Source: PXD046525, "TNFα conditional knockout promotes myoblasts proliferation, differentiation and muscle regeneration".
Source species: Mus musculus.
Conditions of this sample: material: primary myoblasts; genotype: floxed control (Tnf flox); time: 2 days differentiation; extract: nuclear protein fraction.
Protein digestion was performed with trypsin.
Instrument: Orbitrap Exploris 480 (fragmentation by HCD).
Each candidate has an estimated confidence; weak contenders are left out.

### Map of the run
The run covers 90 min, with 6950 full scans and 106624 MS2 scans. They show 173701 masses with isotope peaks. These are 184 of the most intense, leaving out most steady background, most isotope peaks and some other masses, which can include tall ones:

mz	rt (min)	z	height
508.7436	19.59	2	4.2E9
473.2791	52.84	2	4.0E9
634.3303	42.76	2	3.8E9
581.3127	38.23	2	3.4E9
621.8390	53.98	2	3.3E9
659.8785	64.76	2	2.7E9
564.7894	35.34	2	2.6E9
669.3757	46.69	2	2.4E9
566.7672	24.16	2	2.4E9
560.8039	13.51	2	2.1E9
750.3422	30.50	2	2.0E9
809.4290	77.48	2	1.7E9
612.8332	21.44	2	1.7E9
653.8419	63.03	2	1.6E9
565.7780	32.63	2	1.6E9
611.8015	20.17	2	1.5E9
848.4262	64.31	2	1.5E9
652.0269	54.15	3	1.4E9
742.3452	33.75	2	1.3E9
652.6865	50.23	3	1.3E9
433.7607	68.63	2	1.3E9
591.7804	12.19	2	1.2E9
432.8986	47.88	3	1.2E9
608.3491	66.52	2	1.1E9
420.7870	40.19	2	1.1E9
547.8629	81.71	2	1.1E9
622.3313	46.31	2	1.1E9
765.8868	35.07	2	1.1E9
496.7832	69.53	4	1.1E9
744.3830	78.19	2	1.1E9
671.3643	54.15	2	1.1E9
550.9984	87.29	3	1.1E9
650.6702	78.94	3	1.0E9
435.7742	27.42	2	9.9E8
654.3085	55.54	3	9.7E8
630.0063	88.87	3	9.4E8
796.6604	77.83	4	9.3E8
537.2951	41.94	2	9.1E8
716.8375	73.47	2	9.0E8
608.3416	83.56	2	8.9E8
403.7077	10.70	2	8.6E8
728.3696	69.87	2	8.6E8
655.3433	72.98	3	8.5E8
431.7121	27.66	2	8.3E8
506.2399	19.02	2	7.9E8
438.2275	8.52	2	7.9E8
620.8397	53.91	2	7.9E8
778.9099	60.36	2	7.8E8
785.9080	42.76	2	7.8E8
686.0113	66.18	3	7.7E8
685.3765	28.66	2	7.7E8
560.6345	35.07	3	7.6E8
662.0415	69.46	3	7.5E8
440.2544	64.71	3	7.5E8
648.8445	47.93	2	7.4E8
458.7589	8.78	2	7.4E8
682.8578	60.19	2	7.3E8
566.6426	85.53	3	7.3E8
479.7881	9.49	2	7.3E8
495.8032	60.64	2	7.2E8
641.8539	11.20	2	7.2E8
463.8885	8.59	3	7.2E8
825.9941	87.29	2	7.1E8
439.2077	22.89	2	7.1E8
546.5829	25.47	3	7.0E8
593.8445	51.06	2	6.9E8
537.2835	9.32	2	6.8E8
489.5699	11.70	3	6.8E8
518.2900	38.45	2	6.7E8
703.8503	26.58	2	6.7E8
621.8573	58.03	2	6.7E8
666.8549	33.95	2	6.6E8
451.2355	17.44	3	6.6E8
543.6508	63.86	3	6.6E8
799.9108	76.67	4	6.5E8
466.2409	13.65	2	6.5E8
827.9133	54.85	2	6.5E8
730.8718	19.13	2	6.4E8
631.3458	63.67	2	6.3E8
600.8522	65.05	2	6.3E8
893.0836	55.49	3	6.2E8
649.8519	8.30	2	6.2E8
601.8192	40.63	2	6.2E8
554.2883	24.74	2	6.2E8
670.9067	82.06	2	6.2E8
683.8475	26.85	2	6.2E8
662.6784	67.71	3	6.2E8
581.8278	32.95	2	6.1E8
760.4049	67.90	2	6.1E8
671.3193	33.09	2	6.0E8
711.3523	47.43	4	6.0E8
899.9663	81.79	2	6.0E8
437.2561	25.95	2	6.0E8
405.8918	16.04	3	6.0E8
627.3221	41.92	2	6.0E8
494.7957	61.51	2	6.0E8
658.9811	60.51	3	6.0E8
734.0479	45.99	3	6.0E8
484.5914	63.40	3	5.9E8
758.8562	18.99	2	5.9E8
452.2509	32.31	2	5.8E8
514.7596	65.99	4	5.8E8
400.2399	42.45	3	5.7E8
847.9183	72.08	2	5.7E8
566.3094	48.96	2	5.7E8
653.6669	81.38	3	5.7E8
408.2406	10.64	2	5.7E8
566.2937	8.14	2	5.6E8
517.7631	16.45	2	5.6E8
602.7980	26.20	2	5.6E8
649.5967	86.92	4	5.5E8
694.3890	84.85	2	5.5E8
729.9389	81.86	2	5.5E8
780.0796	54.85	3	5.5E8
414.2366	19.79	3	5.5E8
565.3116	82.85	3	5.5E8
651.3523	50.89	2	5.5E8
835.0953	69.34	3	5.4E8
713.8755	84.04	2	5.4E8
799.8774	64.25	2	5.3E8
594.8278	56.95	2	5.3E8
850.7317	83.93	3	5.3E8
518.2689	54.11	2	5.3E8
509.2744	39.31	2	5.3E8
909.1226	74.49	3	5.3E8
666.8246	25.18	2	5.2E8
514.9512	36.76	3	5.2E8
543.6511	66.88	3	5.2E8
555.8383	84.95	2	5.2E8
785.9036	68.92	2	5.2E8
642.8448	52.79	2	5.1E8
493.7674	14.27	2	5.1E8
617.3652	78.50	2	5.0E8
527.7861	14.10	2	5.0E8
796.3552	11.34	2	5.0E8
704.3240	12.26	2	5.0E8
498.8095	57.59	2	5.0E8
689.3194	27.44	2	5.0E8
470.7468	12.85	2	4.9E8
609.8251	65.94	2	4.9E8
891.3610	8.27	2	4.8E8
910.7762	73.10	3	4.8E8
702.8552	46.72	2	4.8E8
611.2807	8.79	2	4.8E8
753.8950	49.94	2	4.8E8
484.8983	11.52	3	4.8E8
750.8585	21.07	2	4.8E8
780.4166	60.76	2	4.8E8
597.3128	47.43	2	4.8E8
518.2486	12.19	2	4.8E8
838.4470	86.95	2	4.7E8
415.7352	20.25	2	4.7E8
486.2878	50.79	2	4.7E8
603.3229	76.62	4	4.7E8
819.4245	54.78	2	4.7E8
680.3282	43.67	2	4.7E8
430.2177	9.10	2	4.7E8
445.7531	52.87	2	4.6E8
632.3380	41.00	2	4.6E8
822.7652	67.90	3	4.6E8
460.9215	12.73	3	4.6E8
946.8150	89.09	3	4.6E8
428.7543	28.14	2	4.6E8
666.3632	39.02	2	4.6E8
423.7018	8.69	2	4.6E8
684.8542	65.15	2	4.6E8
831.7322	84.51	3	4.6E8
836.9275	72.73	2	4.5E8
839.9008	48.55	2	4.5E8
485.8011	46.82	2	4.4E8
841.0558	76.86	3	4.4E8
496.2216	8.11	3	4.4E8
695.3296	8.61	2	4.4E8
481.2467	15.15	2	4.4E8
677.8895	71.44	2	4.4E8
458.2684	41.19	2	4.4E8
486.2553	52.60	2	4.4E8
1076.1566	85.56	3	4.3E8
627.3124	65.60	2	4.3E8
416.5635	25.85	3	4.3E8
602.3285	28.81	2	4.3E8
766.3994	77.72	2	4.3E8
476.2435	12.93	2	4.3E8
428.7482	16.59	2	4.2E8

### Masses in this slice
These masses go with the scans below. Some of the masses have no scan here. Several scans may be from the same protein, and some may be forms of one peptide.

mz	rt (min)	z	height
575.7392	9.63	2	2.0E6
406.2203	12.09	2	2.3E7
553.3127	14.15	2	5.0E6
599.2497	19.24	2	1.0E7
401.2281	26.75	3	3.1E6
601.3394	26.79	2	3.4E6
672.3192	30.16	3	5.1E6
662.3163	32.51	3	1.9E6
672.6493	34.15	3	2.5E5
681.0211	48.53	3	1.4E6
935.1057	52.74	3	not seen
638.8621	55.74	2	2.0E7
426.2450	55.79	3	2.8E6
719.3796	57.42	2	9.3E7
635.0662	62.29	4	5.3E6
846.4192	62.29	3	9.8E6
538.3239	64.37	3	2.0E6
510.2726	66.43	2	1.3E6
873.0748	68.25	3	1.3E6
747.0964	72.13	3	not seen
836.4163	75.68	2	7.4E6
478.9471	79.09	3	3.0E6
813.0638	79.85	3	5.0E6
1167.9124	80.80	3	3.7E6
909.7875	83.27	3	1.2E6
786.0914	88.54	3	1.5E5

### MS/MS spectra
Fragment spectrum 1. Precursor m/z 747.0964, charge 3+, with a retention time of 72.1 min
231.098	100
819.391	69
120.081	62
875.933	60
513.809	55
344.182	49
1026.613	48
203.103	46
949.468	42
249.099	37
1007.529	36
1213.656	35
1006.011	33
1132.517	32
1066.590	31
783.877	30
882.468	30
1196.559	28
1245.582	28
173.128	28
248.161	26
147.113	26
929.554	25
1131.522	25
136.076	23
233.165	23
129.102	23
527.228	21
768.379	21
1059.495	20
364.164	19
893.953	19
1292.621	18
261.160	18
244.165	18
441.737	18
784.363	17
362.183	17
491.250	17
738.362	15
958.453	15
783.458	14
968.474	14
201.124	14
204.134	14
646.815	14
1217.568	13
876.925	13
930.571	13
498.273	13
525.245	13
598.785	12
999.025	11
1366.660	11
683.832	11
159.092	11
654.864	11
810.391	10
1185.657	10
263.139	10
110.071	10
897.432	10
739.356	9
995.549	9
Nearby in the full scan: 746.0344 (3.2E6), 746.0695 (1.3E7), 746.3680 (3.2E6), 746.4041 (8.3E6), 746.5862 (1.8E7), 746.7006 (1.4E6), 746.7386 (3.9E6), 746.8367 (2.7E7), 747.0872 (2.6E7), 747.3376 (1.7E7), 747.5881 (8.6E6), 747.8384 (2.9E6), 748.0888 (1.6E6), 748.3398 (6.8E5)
Hits:
- RPLEATVDLAFPPGALHPLPK | fairly confident
Protein: Muscleblind-like protein 2 (Mbnl2, Q8C181)
Ion assignments:
immonium F	120.081
y10++	513.809
y10	1026.613
b11	1213.656
b10	1066.590
b8	882.468
y1	147.113
y9	929.554
y1-H2O	129.102
y2	244.165
b8++	441.737
b9++	498.273
a11	1185.657
immonium H	110.071
b9	995.549
Probably co-isolated: TELFIAAEGIHTGQFVYC(cam)GK, charge 3, m/z 747.71; its peaks: y2 204.134, b2 231.098, b3 344.182, y3 364.164, b4 491.250, y4 527.228, y9 1059.495, y12 1366.660

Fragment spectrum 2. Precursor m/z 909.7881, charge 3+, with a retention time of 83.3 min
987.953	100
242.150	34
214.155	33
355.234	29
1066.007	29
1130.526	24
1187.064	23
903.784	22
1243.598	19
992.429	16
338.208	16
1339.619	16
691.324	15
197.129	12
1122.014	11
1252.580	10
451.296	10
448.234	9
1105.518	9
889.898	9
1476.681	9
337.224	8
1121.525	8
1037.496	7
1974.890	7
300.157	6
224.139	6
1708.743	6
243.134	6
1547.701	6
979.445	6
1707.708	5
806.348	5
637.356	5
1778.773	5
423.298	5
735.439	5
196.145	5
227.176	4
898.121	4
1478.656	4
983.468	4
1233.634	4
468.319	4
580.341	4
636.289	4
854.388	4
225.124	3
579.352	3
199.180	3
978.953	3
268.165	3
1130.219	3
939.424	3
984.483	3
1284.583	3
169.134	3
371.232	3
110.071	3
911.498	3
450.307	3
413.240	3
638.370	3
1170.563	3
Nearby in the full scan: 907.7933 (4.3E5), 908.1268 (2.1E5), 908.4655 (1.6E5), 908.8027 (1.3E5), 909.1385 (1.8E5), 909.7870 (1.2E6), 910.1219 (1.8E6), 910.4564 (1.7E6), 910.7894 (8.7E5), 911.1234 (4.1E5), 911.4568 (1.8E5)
Hits:
- QLLLEGVPVAC(cam)AHSFIWDQDIC(cam)R | confident
Protein: Processing of 1, ribonuclease P/MRP family, (S. cerevisiae) (Pop1, Q8K205)
Ion assignments:
y16++	987.953
b2	242.150
a2	214.155
b3	355.234
y18++	1066.007
y19++	1130.526
y20++	1187.064
parent-H2O+++	903.784
y21++	1243.598
y7	992.429
b3-NH3	338.208
y10	1339.619
y5	691.324
VP internal	197.129
y19-NH3++	1122.014
y9	1252.580
b4-NH3	451.296
y3	448.234
y8	1105.518
y14++	889.898
y11	1476.681
b3-H2O	337.224
y19-H2O++	1121.525
y17++	1037.496
y16	1974.890
LEG internal	300.157
b2-H2O	224.139
LE internal	243.134
y12	1547.701
y16-NH3++	979.445
y13	1707.708
y6	806.348
b6-NH3	637.356
y14	1778.773
b7-H2O	735.439
LL internal	227.176
b4	468.319
b5-NH3	580.341
PVAC(cam)AH internal	636.289
y13++	854.388
b2-NH3	225.124
b5-H2O	579.352
LL-CO internal	199.180
y16-H2O++	978.953
PVA internal	268.165
y15++	939.424
VP-CO internal	169.134
immonium H	110.071
b4-H2O	450.307
LLEG internal	413.240

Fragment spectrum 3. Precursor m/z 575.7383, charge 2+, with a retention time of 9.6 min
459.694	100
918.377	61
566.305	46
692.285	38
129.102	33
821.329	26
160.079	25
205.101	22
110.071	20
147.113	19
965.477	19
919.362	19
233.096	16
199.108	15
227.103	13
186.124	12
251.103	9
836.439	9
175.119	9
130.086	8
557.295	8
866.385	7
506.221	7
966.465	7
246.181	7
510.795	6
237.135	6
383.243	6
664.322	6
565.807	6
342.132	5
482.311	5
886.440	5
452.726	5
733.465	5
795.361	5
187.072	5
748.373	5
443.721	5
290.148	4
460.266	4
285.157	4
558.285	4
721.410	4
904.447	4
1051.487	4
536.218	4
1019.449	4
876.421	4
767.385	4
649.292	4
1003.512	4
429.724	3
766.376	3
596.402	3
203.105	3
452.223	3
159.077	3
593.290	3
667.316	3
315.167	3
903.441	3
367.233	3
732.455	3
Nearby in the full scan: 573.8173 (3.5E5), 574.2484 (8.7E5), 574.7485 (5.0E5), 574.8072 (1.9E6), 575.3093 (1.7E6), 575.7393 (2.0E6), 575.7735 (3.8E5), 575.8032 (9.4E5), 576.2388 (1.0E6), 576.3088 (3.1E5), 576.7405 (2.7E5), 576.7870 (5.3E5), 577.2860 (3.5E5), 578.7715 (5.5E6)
Hits:
- MTPEDASEDR | confident
Protein: Processing of 1, ribonuclease P/MRP family, (S. cerevisiae) (Pop1, Q8K205)
Ion assignments:
y8++	459.694
y8	918.377
y6	692.285
y7	821.329
a2	205.101
b2	233.096
y1	175.119
y4	506.221
PED internal	342.132
y2	290.148
Probably co-isolated: ETGEHLVHVK, charge 2, m/z 574.81; its peaks: y1 147.113, y2 246.181, y3 383.243, y4 482.311, y6 732.455, b7 766.376

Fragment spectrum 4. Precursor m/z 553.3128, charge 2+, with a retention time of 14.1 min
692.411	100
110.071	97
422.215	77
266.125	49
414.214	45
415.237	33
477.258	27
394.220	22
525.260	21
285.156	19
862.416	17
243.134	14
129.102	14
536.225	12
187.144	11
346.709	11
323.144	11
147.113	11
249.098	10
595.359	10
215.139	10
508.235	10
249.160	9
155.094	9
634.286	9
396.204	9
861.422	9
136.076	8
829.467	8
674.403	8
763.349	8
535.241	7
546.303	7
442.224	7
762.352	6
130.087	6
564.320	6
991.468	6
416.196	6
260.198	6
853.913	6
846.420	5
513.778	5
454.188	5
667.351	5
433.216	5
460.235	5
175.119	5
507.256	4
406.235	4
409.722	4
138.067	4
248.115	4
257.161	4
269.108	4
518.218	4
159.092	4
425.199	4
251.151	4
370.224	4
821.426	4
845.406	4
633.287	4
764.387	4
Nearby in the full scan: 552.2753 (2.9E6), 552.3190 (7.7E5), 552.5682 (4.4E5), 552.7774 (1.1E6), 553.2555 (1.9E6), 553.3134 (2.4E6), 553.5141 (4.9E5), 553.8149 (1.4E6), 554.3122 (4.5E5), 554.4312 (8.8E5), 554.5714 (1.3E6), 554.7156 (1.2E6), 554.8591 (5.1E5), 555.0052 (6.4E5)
Hits:
- YLHPPTHLK | confident
Protein: Muscleblind-like protein 2 (Mbnl2, Q8C181)
Ion assignments:
y6	692.411
immonium H	110.071
b3	414.214
y7++	415.237
y1-H2O	129.102
y6++	346.709
y1	147.113
y5	595.359
a2	249.160
b3-H2O	396.204
immonium Y	136.076
y7	829.467
y6-H2O	674.403
PPTHL internal	546.303
y1-NH3	130.087
y2	260.198
b7	846.420
y7-H2O++	406.235
LH internal	251.151

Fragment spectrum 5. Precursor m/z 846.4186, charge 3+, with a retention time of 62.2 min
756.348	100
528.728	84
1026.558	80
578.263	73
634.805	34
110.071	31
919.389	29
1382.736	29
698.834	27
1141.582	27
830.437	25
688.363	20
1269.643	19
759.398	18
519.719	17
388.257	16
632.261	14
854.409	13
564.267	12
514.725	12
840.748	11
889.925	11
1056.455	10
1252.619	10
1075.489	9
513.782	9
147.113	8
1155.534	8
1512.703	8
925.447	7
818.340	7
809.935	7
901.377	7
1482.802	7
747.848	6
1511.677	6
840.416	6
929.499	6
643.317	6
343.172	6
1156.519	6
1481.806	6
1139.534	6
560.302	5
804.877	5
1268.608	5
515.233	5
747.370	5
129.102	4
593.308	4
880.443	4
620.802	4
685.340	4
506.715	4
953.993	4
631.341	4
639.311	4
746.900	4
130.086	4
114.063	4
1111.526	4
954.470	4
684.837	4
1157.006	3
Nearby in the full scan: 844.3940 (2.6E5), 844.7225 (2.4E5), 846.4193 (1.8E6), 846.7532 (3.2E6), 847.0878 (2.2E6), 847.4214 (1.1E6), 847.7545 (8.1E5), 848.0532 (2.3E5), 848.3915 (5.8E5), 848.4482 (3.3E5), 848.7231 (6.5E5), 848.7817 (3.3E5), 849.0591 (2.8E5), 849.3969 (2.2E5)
Hits:
- RADSSDWTHVLQDPVAAGAGDAGLK | confident
Protein: Junctional sarcoplasmic reticulum protein 1 (Jsrp1, Q3MI48)
Ion assignments:
b13++	756.348
b9++	528.728
y12	1026.558
b10++	578.263
b11++	634.805
immonium H	110.071
b8	919.389
y15	1382.736
b12++	698.834
y13	1141.582
y10	830.437
y8	688.363
y14	1269.643
y9	759.398
b9-H2O++	519.719
y4	388.257
b6	632.261
b15++	854.409
parent-NH3+++	840.748
b16++	889.925
b9	1056.455
y14-NH3	1252.619
b21++	1075.489
y12++	513.782
y1	147.113
b10	1155.534
b17++	925.447
b7	818.340
y17++	809.935
b8-H2O	901.377
y16 iso1	1482.802
b13	1511.677
parent-H2O+++	840.416
y11	929.499
b3	343.172
y16	1481.806
b23++	1139.534
y6	560.302
b14++	804.877
b11	1268.608
y1-H2O	129.102
y7	631.341
y1-NH3	130.086

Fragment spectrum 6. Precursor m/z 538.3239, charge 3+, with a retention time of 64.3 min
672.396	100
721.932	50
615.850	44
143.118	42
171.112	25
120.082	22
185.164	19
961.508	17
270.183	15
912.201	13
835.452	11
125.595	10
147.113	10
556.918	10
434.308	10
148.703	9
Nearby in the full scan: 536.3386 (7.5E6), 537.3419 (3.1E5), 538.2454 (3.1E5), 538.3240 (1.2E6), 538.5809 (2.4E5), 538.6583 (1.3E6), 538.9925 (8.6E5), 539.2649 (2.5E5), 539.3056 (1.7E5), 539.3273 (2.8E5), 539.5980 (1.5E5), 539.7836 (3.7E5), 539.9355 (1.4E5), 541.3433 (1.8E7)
Hits:
- GLVLLRPPTSLQYR | fairly confident
Protein: Processing of 1, ribonuclease P/MRP family, (S. cerevisiae) (Pop1, Q8K205)
Ion assignments:
y11++	672.396
y12++	721.932
y10++	615.850
a2	143.118
b2	171.112
y8	961.508
b3	270.183

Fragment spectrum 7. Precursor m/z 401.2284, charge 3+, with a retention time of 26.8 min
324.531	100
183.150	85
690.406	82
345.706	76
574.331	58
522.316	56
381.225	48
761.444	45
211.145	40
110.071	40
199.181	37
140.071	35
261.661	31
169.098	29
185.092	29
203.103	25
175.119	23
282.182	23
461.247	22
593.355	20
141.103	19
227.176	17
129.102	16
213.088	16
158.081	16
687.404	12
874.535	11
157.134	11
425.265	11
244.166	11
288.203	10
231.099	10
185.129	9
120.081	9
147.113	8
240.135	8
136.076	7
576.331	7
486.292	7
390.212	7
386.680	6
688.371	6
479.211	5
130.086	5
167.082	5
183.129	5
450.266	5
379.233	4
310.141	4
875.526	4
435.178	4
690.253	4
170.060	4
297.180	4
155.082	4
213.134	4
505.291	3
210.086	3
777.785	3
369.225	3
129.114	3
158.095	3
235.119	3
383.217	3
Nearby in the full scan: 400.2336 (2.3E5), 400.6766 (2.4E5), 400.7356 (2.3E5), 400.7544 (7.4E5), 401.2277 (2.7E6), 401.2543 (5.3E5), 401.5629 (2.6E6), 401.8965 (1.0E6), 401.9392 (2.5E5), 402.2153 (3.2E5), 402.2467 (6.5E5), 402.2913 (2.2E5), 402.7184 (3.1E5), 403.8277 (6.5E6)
Hits:
- ETPIAPAPHLR | confident
Protein: E3 ubiquitin-protein ligase Midline-1 (Mid1, O70583)
Ion assignments:
y9+++	324.531
PI-CO internal	183.150
y6	690.406
y6++	345.706
y4	522.316
y7++	381.225
y7	761.444
PI internal	211.145
immonium H	110.071
y4++	261.661
AP internal	169.098
a2	203.103
y1	175.119
PIA internal	282.182
y5	593.355
AP-CO internal	141.103
b2-H2O	213.088
y8	874.535
IA-CO internal	157.134
y3	425.265
y2	288.203
b2	231.099
IA internal	185.129
APA internal	240.135
y5-NH3	576.331
y9++	486.292
PIAP internal	379.233
b3-H2O	310.141
y5++	297.180
y3++	213.134
y4-NH3	505.291
immonium R	129.114
y1-NH3	158.095
PH internal	235.119

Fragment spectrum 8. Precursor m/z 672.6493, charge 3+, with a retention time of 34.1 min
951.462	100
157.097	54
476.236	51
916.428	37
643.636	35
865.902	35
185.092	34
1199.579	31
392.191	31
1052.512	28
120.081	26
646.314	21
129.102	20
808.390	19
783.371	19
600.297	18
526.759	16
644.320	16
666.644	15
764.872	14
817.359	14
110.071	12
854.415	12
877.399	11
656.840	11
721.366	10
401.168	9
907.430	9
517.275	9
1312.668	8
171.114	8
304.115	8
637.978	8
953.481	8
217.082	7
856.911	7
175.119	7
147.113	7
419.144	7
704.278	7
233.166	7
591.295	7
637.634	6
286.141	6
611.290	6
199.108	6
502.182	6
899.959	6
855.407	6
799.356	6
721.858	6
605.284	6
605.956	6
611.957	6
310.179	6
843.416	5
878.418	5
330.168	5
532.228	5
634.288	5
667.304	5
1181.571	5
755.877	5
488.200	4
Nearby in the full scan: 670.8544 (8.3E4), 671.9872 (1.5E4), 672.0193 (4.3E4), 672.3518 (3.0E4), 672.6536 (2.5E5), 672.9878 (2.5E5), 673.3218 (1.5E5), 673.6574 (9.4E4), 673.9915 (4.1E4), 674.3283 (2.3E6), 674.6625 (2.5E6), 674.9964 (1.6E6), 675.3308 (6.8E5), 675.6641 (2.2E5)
Hits:
- SPTN(deam)SSEIFTPAHEENVR | confident
Protein: Mapk-regulated corepressor-interacting protein 1 (Mcrip1, Q3UGS4)
Ion assignments:
y8	951.462
a2	157.097
y8++	476.236
y16++	916.428
y17+++	643.636
y15++	865.902
b2	185.092
y10	1199.579
y6++	392.191
y9	1052.512
immonium F	120.081
y5	646.314
y14++	808.390
y6	783.371
y10++	600.297
y9++	526.759
parent-H2O+++	666.644
y13++	764.872
b8	817.359
immonium H	110.071
y7	854.415
y11++	656.840
y12++	721.366
b4	401.168
y16-H2O++	907.430
y4	517.275
y11	1312.668
PT-CO internal	171.114
TN(deam)S internal	304.115
TN(deam) internal	217.082
y1	175.119
N(deam)SSE internal	419.144
b7	704.278
y10-H2O++	591.295
b3	286.141
y16+++	611.290
PT internal	199.108
b8-H2O	799.356
SEI internal	330.168
y10-H2O	1181.571
y13-H2O++	755.877
b5	488.200

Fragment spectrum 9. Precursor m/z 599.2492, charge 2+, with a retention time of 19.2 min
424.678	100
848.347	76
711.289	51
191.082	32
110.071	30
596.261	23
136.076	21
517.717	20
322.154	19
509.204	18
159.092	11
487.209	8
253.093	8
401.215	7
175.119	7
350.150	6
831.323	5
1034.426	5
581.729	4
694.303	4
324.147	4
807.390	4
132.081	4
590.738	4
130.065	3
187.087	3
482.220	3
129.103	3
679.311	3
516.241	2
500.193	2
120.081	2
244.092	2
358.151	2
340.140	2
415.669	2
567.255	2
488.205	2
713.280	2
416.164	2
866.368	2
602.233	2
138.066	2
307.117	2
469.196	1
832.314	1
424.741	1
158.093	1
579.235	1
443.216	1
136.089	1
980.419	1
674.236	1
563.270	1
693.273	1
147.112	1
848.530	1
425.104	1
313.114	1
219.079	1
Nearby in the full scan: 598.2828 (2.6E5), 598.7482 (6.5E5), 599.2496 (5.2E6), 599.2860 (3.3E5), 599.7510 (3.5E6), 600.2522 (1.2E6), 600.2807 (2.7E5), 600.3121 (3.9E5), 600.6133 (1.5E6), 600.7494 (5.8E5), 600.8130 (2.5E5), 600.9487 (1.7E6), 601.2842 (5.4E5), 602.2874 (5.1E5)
Hits:
- YWHDNC(cam)FR | confident
Protein: Four and a half LIM domains protein 1 (Fhl1, P97447)
Ion assignments:
y6++	424.678
y6	848.347
y5	711.289
immonium H	110.071
y4	596.261
immonium Y	136.076
y7++	517.717
a2	322.154
y7-NH3++	509.204
immonium W	159.092
b3	487.209
HD internal	253.093
y1	175.119
b2	350.150
y6-NH3	831.323
y7	1034.426
WH internal	324.147
parent-NH3++	590.738
y3	482.220
immonium F	120.081
y6-H2O++	415.669
y6-NH3++	416.164
b4	602.233
b3-H2O	469.196
y1-NH3	158.093
y4-NH3	579.235
y5-H2O	693.273

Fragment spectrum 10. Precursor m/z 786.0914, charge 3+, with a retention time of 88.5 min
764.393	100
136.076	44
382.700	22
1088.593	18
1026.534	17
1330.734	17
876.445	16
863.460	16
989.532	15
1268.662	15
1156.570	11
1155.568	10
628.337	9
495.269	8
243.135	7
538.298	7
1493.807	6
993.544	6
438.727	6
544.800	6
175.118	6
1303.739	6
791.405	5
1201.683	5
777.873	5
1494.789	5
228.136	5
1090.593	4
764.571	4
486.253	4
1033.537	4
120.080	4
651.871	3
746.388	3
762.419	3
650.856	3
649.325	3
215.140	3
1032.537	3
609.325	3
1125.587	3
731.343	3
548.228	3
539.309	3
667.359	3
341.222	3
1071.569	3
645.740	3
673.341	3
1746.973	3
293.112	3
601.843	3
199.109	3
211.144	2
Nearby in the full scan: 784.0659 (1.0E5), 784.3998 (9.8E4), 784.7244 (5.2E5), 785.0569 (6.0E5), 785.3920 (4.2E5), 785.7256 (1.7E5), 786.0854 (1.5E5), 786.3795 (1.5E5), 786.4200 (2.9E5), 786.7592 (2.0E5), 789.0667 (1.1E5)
Hits:
- KDELYLNLVLEYVPETVYR | confident
Protein: Glycogen synthase kinase-3 alpha (Gsk3a, Q2NL51)
Ion assignments:
y6	764.393
immonium Y	136.076
y6++	382.700
b9	1088.593
y8	1026.534
b11	1330.734
b7	876.445
y7	863.460
b8	989.532
y10	1268.662
y9 iso1	1156.570
y9	1155.568
b8++	495.269
EL internal	243.135
y4	538.298
b12	1493.807
b7++	438.727
b9++	544.800
y1	175.118
b10	1201.683
LN internal	228.136
b4	486.253
y6-H2O	746.388
b5	649.325
EL-CO internal	215.140
b9-NH3	1071.569
EY internal	293.112

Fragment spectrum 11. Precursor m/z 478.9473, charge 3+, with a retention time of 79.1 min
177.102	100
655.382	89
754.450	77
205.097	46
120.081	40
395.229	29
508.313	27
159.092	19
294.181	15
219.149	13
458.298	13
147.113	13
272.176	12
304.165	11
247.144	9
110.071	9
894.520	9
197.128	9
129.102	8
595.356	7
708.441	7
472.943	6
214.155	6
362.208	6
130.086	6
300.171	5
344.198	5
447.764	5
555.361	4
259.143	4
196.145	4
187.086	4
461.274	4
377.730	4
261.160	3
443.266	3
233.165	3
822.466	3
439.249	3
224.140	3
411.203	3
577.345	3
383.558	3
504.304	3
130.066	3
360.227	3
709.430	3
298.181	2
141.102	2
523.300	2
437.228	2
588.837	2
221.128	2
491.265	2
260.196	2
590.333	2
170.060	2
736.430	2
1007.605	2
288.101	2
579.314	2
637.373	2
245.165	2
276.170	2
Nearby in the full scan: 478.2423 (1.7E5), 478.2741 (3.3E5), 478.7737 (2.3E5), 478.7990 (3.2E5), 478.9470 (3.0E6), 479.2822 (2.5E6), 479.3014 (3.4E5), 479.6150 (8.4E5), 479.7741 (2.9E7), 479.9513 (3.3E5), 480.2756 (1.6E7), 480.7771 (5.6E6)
Hits:
- QLWIWLHPTLK | confident
Protein: Processing of 1, ribonuclease P/MRP family, (S. cerevisiae) (Pop1, Q8K205)
Ion assignments:
immonium W	159.092
y4	458.298
y1	147.113
immonium H	110.071
y7	894.520
y1-H2O	129.102
y5	595.356
y6	708.441
parent-H2O+++	472.943
a2	214.155
y1-NH3	130.086
y7++	447.764
b6-H2O	822.466
y7-NH3++	439.249
b2-H2O	224.140
b3-NH3	411.203
y5-H2O	577.345
y8++	504.304
y5++	298.181
b4-H2O	523.300
y9-NH3++	588.837
y2	260.196
y8	1007.605
b9-H2O++	579.314
Probably co-isolated: GFVFITFK, charge 2, m/z 479.77; its peaks: b2 205.097, y2 294.181, b3 304.165, y3 395.229, y4 508.313, y5 655.382, y6 754.450

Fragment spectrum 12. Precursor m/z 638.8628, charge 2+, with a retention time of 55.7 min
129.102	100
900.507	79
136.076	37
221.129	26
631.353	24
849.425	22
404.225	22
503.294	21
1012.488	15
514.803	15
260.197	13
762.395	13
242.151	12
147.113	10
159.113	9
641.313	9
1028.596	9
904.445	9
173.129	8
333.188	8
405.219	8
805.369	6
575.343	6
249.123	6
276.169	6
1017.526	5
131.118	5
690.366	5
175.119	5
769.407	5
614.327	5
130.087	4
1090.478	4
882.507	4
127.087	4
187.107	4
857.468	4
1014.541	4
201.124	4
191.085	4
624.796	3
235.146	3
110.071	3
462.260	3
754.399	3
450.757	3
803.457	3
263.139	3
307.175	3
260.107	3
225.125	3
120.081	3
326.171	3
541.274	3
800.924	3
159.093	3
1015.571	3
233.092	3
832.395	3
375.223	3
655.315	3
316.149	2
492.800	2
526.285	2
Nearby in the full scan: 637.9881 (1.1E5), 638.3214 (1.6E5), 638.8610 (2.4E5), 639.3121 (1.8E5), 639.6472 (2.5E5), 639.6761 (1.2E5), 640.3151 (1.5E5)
Hits:
- TFKPIDLSDLK | confident
Protein: Mapk-regulated corepressor-interacting protein 1 (Mcrip1, Q3UGS4)
Ion assignments:
y1-H2O	129.102
y8	900.507
a2	221.129
y9++	514.803
y2	260.197
y1	147.113
PIDLSD internal	641.313
y9	1028.596
y5	575.343
b2	249.123
b9	1017.526
y6	690.366
y1-NH3	130.087
y4	462.260
y8++	450.757
y7	803.457
immonium F	120.081
PID internal	326.171
y3	375.223
DLS internal	316.149
PIDLS internal	526.285
Probably co-isolated: LQYVEDGVYSMQVASAR, charge 3, m/z 639.31; its peaks: y1 175.119, b2 242.151, y3 333.188, y4 404.225, y5 503.294, y6 631.353, y7 762.395, b7 805.369, y8 849.425, b8 904.445, y9 1012.488

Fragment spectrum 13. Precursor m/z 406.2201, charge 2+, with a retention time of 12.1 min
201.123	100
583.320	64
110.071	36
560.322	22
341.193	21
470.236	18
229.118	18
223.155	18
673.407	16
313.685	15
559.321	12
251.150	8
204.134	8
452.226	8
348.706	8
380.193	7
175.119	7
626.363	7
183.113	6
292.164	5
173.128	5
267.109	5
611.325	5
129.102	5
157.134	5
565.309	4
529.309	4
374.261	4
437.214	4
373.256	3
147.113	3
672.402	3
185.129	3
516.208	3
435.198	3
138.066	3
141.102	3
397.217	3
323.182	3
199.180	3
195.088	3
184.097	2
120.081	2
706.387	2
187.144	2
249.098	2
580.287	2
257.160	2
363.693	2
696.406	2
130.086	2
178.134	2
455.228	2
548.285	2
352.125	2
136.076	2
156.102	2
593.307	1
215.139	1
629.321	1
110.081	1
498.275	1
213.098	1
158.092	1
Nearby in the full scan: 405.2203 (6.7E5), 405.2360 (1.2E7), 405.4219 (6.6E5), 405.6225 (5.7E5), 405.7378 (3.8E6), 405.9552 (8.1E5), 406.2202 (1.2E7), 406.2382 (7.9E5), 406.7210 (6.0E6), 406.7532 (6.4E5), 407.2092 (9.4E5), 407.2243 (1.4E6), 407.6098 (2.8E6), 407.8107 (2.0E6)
Hits:
- DLLEHGK | confident
Protein: Junctional sarcoplasmic reticulum protein 1 (Jsrp1, Q3MI48)
Ion assignments:
a2	201.123
y5	583.320
immonium H	110.071
y3	341.193
y4	470.236
b2	229.118
y2	204.134
y4-H2O	452.226
y6++	348.706
LEH internal	380.193
y5++	292.164
EH internal	267.109
y1-H2O	129.102
y5-H2O	565.309
LEHG internal	437.214
y1	147.113
parent-H2O++	397.217
y3-H2O	323.182
HG internal	195.088
EH-H2O internal	249.098
y6	696.406
y1-NH3	130.086

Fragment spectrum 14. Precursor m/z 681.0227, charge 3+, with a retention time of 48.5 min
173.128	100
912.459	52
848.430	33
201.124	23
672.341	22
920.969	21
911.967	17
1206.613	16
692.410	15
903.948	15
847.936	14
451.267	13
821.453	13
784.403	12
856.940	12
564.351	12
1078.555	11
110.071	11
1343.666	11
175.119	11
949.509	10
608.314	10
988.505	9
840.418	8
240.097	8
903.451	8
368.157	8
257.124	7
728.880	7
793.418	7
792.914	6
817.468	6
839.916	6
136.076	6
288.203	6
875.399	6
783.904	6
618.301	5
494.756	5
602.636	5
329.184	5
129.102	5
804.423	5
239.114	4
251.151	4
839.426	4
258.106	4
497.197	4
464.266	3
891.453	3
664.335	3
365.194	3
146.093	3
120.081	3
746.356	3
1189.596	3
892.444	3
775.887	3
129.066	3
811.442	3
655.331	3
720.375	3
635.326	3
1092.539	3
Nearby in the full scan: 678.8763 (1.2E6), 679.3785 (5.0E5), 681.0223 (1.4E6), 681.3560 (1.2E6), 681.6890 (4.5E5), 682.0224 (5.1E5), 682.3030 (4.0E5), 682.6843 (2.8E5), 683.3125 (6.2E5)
Hits:
- SLQQQLHQEQEQLYLR | confident
Protein: CDP-diacylglycerol--glycerol-3-phosphate 3-phosphatidyltransferase, mitochondrial (Pgs1, Q8BHF7)
Ion assignments:
a2	173.128
y14-NH3++	912.459
y13-NH3++	848.430
b2	201.124
y10++	672.341
y14++	920.969
y14-H2O++	911.967
y9	1206.613
y5	692.410
y13-H2O++	847.936
y3	451.267
y6	821.453
y12-NH3++	784.403
y13++	856.940
y4	564.351
y8	1078.555
immonium H	110.071
y10	1343.666
y1	175.119
y7	949.509
QE-H2O internal	240.097
QQ internal	257.124
y11++	728.880
y12++ iso1	793.418
y12++	792.914
immonium Y	136.076
y2	288.203
y12-H2O++	783.904
b3	329.184
y6-NH3	804.423
LH internal	251.151
QE internal	258.106
y9-NH3	1189.596
y11-NH3++	720.375
b9	1092.539
Probably co-isolated: NLHVVFTMNPSSEGLKDR, charge 3, m/z 682.02; its peaks: b3 365.194, b4 464.266, b7 811.442, y8 891.453, y9 988.505

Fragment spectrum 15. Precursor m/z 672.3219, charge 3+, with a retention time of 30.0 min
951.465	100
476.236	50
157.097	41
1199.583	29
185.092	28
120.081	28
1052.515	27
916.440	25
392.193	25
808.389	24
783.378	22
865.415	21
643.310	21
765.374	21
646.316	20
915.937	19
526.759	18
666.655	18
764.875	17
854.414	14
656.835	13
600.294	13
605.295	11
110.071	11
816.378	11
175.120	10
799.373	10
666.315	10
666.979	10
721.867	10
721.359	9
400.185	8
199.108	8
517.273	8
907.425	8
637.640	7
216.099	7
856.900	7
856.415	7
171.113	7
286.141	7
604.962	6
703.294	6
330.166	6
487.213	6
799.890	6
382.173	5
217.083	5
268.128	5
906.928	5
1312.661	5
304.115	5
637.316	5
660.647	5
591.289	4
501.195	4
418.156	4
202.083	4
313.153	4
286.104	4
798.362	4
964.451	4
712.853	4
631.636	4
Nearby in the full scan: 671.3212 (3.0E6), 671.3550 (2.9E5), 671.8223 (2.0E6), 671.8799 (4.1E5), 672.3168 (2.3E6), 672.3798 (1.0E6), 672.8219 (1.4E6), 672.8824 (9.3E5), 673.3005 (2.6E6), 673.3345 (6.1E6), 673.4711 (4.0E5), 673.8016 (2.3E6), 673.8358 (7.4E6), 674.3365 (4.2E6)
Against scan 8, the neutral mass is about 0.98 Da lighter. Shared peaks include that scan's y9++, y10, y10++, y11, y11++, y12++, y13++ and y14++. Moved by the same mass, divided by the ion's charge: scan 8's b4 to 400.185, b5 to 487.213, b7 to 703.294, b8 to 816.378, y15++ to 865.415.
Hits:
- SPTNSSEIFTPAHEENVR | confident
Protein: Mapk-regulated corepressor-interacting protein 1 (Mcrip1, Q3UGS4)
Ion assignments:
y8	951.465
y8++	476.236
a2	157.097
y10	1199.583
b2	185.092
immonium F	120.081
y9	1052.515
y16++ iso1	916.440
y6++	392.193
y14++	808.389
y6	783.378
y15++	865.415
y17+++	643.310
y6-H2O	765.374
y5	646.316
y16++	915.937
y9++	526.759
parent-NH3+++	666.655
y13++	764.875
y7	854.414
y11++	656.835
y10++	600.294
immonium H	110.071
b8	816.378
y1	175.120
parent-H2O+++	666.315
y12++ iso1	721.867
y12++	721.359
b4	400.185
PT internal	199.108
y4	517.273
y16-NH3++	907.425
TN internal	216.099
y15-NH3++	856.900
y15-H2O++	856.415
PT-CO internal	171.113
b3	286.141
b7	703.294
SEI internal	330.166
b5	487.213
b4-H2O	382.173
SE internal	217.083
b3-H2O	268.128
y16-H2O++	906.928
y11	1312.661
SSE internal	304.115
y10-H2O++	591.289
NSSE internal	418.156
NS internal	202.083
PTN internal	313.153
SSE-H2O internal	286.104
b8-H2O	798.362
y17++	964.451
y12-NH3++	712.853

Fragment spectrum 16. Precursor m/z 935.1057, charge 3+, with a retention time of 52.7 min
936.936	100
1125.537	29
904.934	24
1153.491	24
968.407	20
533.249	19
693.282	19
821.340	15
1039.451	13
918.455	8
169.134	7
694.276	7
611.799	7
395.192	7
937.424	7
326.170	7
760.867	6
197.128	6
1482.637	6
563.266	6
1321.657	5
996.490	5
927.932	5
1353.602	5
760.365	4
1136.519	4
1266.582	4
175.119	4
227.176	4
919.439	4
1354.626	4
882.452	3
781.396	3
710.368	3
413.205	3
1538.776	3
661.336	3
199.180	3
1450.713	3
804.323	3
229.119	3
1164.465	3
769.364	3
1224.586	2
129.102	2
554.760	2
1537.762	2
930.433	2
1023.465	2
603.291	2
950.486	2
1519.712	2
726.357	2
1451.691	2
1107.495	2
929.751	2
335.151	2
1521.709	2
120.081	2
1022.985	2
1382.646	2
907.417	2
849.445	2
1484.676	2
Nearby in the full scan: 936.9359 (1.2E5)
Hits:
- ILVSHC(cam)ATNEPVESINAFQC(cam)PTC(cam)R | confident
Protein: E3 ubiquitin-protein ligase Midline-1 (Mid1, O70583)
Ion assignments:
b10	1125.537
y9	1153.491
y7	968.407
y4	533.249
y5	693.282
y6	821.340
y8	1039.451
b17++	918.455
PV-CO internal	169.134
b11++	611.799
EPV internal	326.170
b14-NH3++	760.867
PV internal	197.128
y12	1482.637
b10++	563.266
b12	1321.657
b9	996.490
y11	1353.602
b14-H2O++	760.365
y10	1266.582
y1	175.119
b2	227.176
b8	882.452
b7	781.396
b6	710.368
PVES internal	413.205
b12++	661.336
a2	199.180
b13	1450.713
y6-NH3	804.323
VE internal	229.119
b14++	769.364
b10-NH3++	554.760
b11-NH3++	603.291
b14-H2O	1519.712
y2	335.151
immonium F	120.081

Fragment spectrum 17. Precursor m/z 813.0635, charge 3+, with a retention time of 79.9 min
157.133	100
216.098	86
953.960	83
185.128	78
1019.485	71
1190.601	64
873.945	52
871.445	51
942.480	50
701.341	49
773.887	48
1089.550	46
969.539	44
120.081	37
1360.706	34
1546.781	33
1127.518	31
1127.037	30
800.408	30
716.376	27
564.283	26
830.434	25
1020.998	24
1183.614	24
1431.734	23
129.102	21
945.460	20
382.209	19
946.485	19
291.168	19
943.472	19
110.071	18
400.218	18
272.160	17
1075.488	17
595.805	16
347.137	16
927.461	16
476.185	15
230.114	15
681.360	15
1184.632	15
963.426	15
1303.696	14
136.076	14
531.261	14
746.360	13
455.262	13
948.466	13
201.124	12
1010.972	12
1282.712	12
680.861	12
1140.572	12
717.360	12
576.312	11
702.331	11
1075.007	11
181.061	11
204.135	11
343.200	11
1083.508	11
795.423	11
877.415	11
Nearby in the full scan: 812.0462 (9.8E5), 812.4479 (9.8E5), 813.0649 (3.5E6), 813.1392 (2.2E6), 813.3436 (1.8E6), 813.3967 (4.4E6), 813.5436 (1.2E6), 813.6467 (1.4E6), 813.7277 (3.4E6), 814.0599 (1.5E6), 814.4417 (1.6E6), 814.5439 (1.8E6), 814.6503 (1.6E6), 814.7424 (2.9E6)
Hits:
- ALSQMC(cam)SIDAGLTFAAVHC(cam)LSGK | confident
Protein: Processing of 1, ribonuclease P/MRP family, (S. cerevisiae) (Pop1, Q8K205)
Ion assignments:
a2	157.133
SQ internal	216.098
y18++	953.960
b2	185.128
y19++	1019.485
y11	1190.601
y17++	873.945
y8	871.445
y9	942.480
y6	701.341
y15++	773.887
y10	1089.550
immonium F	120.081
y13	1360.706
y15	1546.781
y21++	1127.037
y7	800.408
y14++	716.376
y5	564.283
y16++	830.434
y14	1431.734
y1-H2O	129.102
y18-NH3++	945.460
b4-H2O	382.209
y3	291.168
immonium H	110.071
b4	400.218
b3	272.160
y11++	595.805
SQM internal	347.137
C(cam)SID internal	476.185
y13++ iso1	681.360
y12	1303.696
b5	531.261
LS internal	201.124
y19-NH3++	1010.972
y13++	680.861
y20-NH3++	1075.007
y2	204.135
AGLT internal	343.200
y20++	1083.508

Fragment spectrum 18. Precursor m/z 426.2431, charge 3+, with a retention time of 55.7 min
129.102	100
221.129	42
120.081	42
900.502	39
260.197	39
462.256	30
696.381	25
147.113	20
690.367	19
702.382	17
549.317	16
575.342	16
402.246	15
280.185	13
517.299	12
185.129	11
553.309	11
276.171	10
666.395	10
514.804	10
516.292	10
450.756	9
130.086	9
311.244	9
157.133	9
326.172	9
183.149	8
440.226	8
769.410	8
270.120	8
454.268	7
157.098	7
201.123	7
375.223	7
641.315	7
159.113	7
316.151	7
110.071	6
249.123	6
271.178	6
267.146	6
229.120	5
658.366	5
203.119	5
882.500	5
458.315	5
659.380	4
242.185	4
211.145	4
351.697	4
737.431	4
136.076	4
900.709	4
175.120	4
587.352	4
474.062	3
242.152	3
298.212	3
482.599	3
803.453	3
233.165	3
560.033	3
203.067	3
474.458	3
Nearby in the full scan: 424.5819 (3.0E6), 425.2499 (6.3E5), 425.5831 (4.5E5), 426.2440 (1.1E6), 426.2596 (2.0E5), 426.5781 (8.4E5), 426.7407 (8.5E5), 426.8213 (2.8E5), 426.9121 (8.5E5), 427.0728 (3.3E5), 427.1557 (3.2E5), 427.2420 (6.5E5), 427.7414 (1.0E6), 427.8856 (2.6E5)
The same neutral mass as scan 12, at another charge and at about the same time. Shared peaks include that scan's y3, y4, y5, y6, y7, y8, y8++ and y9++.
Hits:
- TFKPIDLSDLK | confident
Protein: Mapk-regulated corepressor-interacting protein 1 (Mcrip1, Q3UGS4)
Ion assignments:
y1-H2O	129.102
a2	221.129
immonium F	120.081
y8	900.502
y2	260.197
y4	462.256
y1	147.113
y6	690.367
b6	702.382
y5	575.342
FK internal	276.171
y9++	514.804
y8++	450.756
y1-NH3	130.086
PID internal	326.172
PI-CO internal	183.149
KPID internal	454.268
LS internal	201.123
y3	375.223
PIDLSD internal	641.315
DLS internal	316.151
b2	249.123
ID internal	229.120
y8-H2O	882.500
y2-H2O	242.185
PI internal	211.145
b6++	351.697
b5	587.352
y7	803.453
SD internal	203.067

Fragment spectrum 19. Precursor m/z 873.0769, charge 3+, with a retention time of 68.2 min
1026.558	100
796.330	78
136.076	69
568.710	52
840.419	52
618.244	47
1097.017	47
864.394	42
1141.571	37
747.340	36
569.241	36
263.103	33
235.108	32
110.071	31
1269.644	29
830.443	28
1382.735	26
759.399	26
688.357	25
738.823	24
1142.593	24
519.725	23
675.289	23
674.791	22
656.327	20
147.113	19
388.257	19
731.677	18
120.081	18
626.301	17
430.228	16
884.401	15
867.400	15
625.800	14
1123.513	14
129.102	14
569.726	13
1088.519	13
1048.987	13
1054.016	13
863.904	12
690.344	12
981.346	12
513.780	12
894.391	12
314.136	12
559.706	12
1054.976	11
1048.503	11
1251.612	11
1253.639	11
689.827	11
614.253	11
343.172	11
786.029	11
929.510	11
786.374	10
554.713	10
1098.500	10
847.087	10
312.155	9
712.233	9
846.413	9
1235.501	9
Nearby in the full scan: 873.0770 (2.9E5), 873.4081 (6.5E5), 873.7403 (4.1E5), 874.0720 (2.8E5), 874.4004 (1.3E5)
Against scan 5, this peptide measures about 79.97 Da heavier. The peaks in common include that scan's y9, y10, y11, y12, y12++, y13, y14 and y15. Moved by the same mass, divided by the ion's charge: scan 5's b6 to 712.233, b9++ to 568.710, b10 to 1235.501, b10++ to 618.244, b11++ to 674.791.
Hits:
- RADS(ph)SDWTHVLQDPVAAGAGDAGLK | tentative
- RADSS(ph)DWTHVLQDPVAAGAGDAGLK | tentative
Localization is not certain.
Protein: Junctional sarcoplasmic reticulum protein 1 (Jsrp1, Q3MI48)
Ion assignments, taking the likeliest candidate:
y12	1026.558
b13++	796.330
b9++	568.710
parent-H3PO4+++	840.419
b10++	618.244
y13	1141.571
b13-H3PO4++	747.340
immonium H	110.071
y14	1269.644
y10	830.443
y15	1382.735
y9	759.399
y8	688.357
b12++	738.823
b9-H3PO4++	519.725
b11++ iso1	675.289
b11++	674.791
y1	147.113
y4	388.257
b11-H3PO4++ iso1	626.301
parent-NH3+++	867.400
b11-H3PO4++	625.800
y1-H2O	129.102
b8-H2O	981.346
y12++	513.780
b15++	894.391
b9-H2O++	559.706
y14-H2O	1251.612
b12-H3PO4++	689.827
b6-H3PO4	614.253
b3	343.172
y11	929.510
DPV internal	312.155
b6	712.233
b10	1235.501

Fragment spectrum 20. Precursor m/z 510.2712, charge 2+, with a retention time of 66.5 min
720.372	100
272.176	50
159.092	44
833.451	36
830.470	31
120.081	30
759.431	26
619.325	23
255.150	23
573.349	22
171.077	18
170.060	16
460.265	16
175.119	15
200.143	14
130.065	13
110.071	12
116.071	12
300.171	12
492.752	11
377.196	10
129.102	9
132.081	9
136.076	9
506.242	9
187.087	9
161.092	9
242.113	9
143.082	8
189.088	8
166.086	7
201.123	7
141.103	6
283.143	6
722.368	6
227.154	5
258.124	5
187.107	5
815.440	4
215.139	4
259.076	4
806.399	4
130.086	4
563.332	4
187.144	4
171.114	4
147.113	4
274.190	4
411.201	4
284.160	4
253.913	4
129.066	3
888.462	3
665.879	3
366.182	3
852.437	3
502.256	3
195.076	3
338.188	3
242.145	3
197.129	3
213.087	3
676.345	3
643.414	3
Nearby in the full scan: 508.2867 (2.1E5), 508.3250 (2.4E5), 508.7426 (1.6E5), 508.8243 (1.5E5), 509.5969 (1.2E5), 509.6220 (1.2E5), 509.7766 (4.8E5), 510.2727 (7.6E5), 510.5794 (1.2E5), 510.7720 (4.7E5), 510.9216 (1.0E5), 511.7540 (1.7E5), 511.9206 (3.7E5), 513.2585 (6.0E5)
Hits:
- WLTLEVCR | confident
Protein: Muscleblind-like protein 2 (Mbnl2, Q8C181) (or a close relative)
Ion assignments:
y6	720.372
a2	272.176
immonium W	159.092
y7	833.451
y5	619.325
y1	175.119
b2	300.171
y3	377.196
y4	506.242
y7-H2O	815.440
LT internal	215.139
LT-CO internal	187.144
LT-H2O internal	197.129

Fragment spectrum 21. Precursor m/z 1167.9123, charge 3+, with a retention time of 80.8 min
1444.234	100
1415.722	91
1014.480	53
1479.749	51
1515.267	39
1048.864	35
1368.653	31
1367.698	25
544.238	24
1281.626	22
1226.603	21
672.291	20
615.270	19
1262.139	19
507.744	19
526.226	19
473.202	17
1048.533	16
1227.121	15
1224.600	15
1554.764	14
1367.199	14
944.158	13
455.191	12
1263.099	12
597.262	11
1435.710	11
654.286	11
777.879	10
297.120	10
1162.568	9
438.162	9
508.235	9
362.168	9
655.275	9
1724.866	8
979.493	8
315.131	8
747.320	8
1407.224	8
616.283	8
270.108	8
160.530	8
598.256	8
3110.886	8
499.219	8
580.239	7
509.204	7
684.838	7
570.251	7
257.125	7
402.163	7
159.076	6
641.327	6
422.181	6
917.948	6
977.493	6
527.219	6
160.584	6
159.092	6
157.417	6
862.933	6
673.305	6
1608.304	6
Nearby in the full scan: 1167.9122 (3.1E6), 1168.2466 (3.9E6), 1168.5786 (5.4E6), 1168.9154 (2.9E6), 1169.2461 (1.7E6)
Hits:
- ASEGQAAGPPIAGQEALTQGLWSGPLPGLTSHC(cam)SR | confident
Protein: Processing of 1, ribonuclease P/MRP family, (S. cerevisiae) (Pop1, Q8K205)
Ion assignments:
y28++	1444.234
y27++	1415.722
y9	1014.480
y29++	1479.749
y30++	1515.267
y13	1368.653
y26++ iso1	1367.698
b6	544.238
y12	1281.626
y23++	1226.603
b8	672.291
b7	615.270
y24++	1262.139
y9++	507.744
b6-H2O	526.226
b5	473.202
y11	1224.600
y14	1554.764
y26++	1367.199
b5-H2O	455.191
b7-H2O	597.262
b16	1435.710
b8-H2O	654.286
y14++	777.879
b8-NH3	655.275
y16	1724.866
b11	979.493
y5-NH3++	315.131
y6	747.320
y27-NH3++	1407.224
b3-H2O	270.108
b7-NH3	598.256
y13++	684.838
GQA internal	257.125
SEGQ internal	402.163
b2	159.076
y12++	641.327
y3	422.181
y17-H2O++	917.948
y18++	977.493
b6-NH3	527.219
immonium W	159.092
y16++	862.933

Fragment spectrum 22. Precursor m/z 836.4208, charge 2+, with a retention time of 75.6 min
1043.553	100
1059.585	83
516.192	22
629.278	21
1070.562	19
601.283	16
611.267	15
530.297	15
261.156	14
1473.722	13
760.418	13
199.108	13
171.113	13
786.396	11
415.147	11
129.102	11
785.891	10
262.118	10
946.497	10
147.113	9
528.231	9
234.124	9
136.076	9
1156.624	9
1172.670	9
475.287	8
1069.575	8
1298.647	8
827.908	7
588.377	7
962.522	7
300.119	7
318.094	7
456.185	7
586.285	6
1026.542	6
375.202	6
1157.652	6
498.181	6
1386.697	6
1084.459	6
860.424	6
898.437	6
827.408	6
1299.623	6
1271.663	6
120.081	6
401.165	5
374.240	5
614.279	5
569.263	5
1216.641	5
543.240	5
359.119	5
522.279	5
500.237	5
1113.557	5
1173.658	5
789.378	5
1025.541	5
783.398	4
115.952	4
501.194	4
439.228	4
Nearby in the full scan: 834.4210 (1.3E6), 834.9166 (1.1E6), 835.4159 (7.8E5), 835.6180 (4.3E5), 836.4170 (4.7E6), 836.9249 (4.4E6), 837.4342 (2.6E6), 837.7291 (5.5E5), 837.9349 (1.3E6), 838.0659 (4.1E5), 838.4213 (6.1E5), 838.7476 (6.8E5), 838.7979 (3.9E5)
Hits:
- TPSDDLPWGDLTLNK | confident
Protein: Junctional sarcoplasmic reticulum protein 1 (Jsrp1, Q3MI48)
Ion assignments:
y9	1043.553
b5	516.192
b6	629.278
a6	601.283
b6-H2O	611.267
y2	261.156
y13	1473.722
y7	760.418
b2	199.108
a2	171.113
y14++ iso1	786.396
PSDD internal	415.147
y1-H2O	129.102
y14++	785.891
y8	946.497
y1	147.113
PSDDL internal	528.231
y4	475.287
parent-NH3++	827.908
y5	588.377
PSD internal	300.119
SDD internal	318.094
PWGD internal	456.185
b5-H2O	498.181
y12	1386.697
b10	1084.459
parent-H2O++	827.408
y11	1271.663
b4	401.165
y3	374.240
y9++	522.279
y9-H2O	1025.541

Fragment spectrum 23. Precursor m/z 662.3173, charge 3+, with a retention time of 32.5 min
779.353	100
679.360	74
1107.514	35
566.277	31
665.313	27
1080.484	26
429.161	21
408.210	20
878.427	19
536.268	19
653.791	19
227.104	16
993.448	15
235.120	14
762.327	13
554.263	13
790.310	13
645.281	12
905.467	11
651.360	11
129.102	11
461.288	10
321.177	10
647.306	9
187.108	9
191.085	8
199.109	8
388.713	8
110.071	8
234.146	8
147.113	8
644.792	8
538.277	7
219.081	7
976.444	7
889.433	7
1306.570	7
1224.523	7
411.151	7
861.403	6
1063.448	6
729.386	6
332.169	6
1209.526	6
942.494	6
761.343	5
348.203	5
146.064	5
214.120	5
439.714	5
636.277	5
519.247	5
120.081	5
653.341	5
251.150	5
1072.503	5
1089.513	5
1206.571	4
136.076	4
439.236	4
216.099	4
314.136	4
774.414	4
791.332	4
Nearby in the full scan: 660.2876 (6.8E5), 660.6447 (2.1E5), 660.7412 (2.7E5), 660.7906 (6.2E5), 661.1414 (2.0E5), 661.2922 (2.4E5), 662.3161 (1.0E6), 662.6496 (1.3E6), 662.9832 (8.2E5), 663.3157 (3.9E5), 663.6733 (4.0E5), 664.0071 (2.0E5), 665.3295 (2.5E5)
Hits:
- MSPHLLPESDVNEQSSSK | confident
Protein: Processing of 1, ribonuclease P/MRP family, (S. cerevisiae) (Pop1, Q8K205)
Ion assignments:
y7	779.353
b6	679.360
b10	1107.514
b5	566.277
y6	665.313
y10	1080.484
PESD internal	429.161
y4	408.210
y8	878.427
y5	536.268
y12++	653.791
PE internal	227.104
y9	993.448
PH internal	235.120
y7-NH3	762.327
b10++	554.263
y12-NH3++	645.281
b8	905.467
y1-H2O	129.102
PHLL internal	461.288
y3	321.177
y6-H2O	647.306
a2	191.085
PE-CO internal	199.109
b7++	388.713
immonium H	110.071
y2	234.146
y1	147.113
y12-H2O++	644.792
b2	219.081
y12	1306.570
y8-NH3	861.403
y10-NH3	1063.448
y11	1209.526
y7-H2O	761.343
PHL internal	348.203
VN internal	214.120
y8++	439.714
y5-NH3	519.247
HL internal	251.150
b10-H2O	1089.513
b11	1206.571
QS internal	216.099
PES internal	314.136

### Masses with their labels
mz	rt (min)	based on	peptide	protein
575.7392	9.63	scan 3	MTPEDASEDR	Pop1
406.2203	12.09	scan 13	DLLEHGK	Jsrp1
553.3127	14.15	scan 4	YLHPPTHLK	Mbnl2
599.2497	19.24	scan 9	YWHDNC(cam)FR	Fhl1
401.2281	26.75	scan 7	ETPIAPAPHLR	Mid1
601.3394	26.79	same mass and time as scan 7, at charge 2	ETPIAPAPHLR	Mid1
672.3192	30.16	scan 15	SPTNSSEIFTPAHEENVR	Mcrip1
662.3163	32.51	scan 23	MSPHLLPESDVNEQSSSK	Pop1
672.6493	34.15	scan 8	SPTN(deam)SSEIFTPAHEENVR	Mcrip1
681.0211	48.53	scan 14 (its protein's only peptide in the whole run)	SLQQQLHQEQEQLYLR	Pgs1 (rests on one peptide)
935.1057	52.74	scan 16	ILVSHC(cam)ATNEPVESINAFQC(cam)PTC(cam)R	Mid1
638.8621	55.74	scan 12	TFKPIDLSDLK	Mcrip1
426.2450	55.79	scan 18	TFKPIDLSDLK	Mcrip1
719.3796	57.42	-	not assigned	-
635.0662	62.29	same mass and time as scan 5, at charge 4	RADSSDWTHVLQDPVAAGAGDAGLK	Jsrp1
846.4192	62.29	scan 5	RADSSDWTHVLQDPVAAGAGDAGLK	Jsrp1
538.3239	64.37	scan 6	GLVLLRPPTSLQYR	Pop1
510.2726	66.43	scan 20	WLTLEVCR	Mbnl2 (or a close relative)
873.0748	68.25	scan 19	RADS(ph)SDWTHVLQDPVAAGAGDAGLK (site uncertain)	Jsrp1
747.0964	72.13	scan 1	RPLEATVDLAFPPGALHPLPK	Mbnl2
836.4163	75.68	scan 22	TPSDDLPWGDLTLNK	Jsrp1
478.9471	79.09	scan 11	QLWIWLHPTLK	Pop1
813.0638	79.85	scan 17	ALSQMC(cam)SIDAGLTFAAVHC(cam)LSGK	Pop1
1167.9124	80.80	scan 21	ASEGQAAGPPIAGQEALTQGLWSGPLPGLTSHC(cam)SR	Pop1
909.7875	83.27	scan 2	QLLLEGVPVAC(cam)AHSFIWDQDIC(cam)R	Pop1
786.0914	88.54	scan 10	KDELYLNLVLEYVPETVYR	Gsk3a

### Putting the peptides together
- Scans 1, 4 and 20: 3 peptides of Muscleblind-like protein 2 (Mbnl2, Q8C181). These scans cover residues 13-20, 68-76 and 278-298 of its 373 residues. 1 of the peptides could also come from a close relative.
- Scans 2, 3, 6, 11, 17, 21 and 23: 7 peptides of Processing of 1, ribonuclease P/MRP family, (S. cerevisiae) (Pop1, Q8K205). These scans cover residues 61-78, 265-287, 316-336, 568-590, 948-982 and 1024-1037 of its 1045 residues.
- Scans 5, 13, 19 and 22: 3 peptides of Junctional sarcoplasmic reticulum protein 1 (Jsrp1, Q3MI48). These scans cover residues 44-68, 116-130 and 301-307 of its 332 residues.
- Scans 7 and 16: 2 peptides of E3 ubiquitin-protein ligase Midline-1 (Mid1, O70583). These scans cover residues 37-60 and 605-615 of its 680 residues.
- Scans 8, 12, 15 and 18: 2 peptides of Mapk-regulated corepressor-interacting protein 1 (Mcrip1, Q3UGS4). These scans cover residues 21-38 and 77-87 of its 97 residues.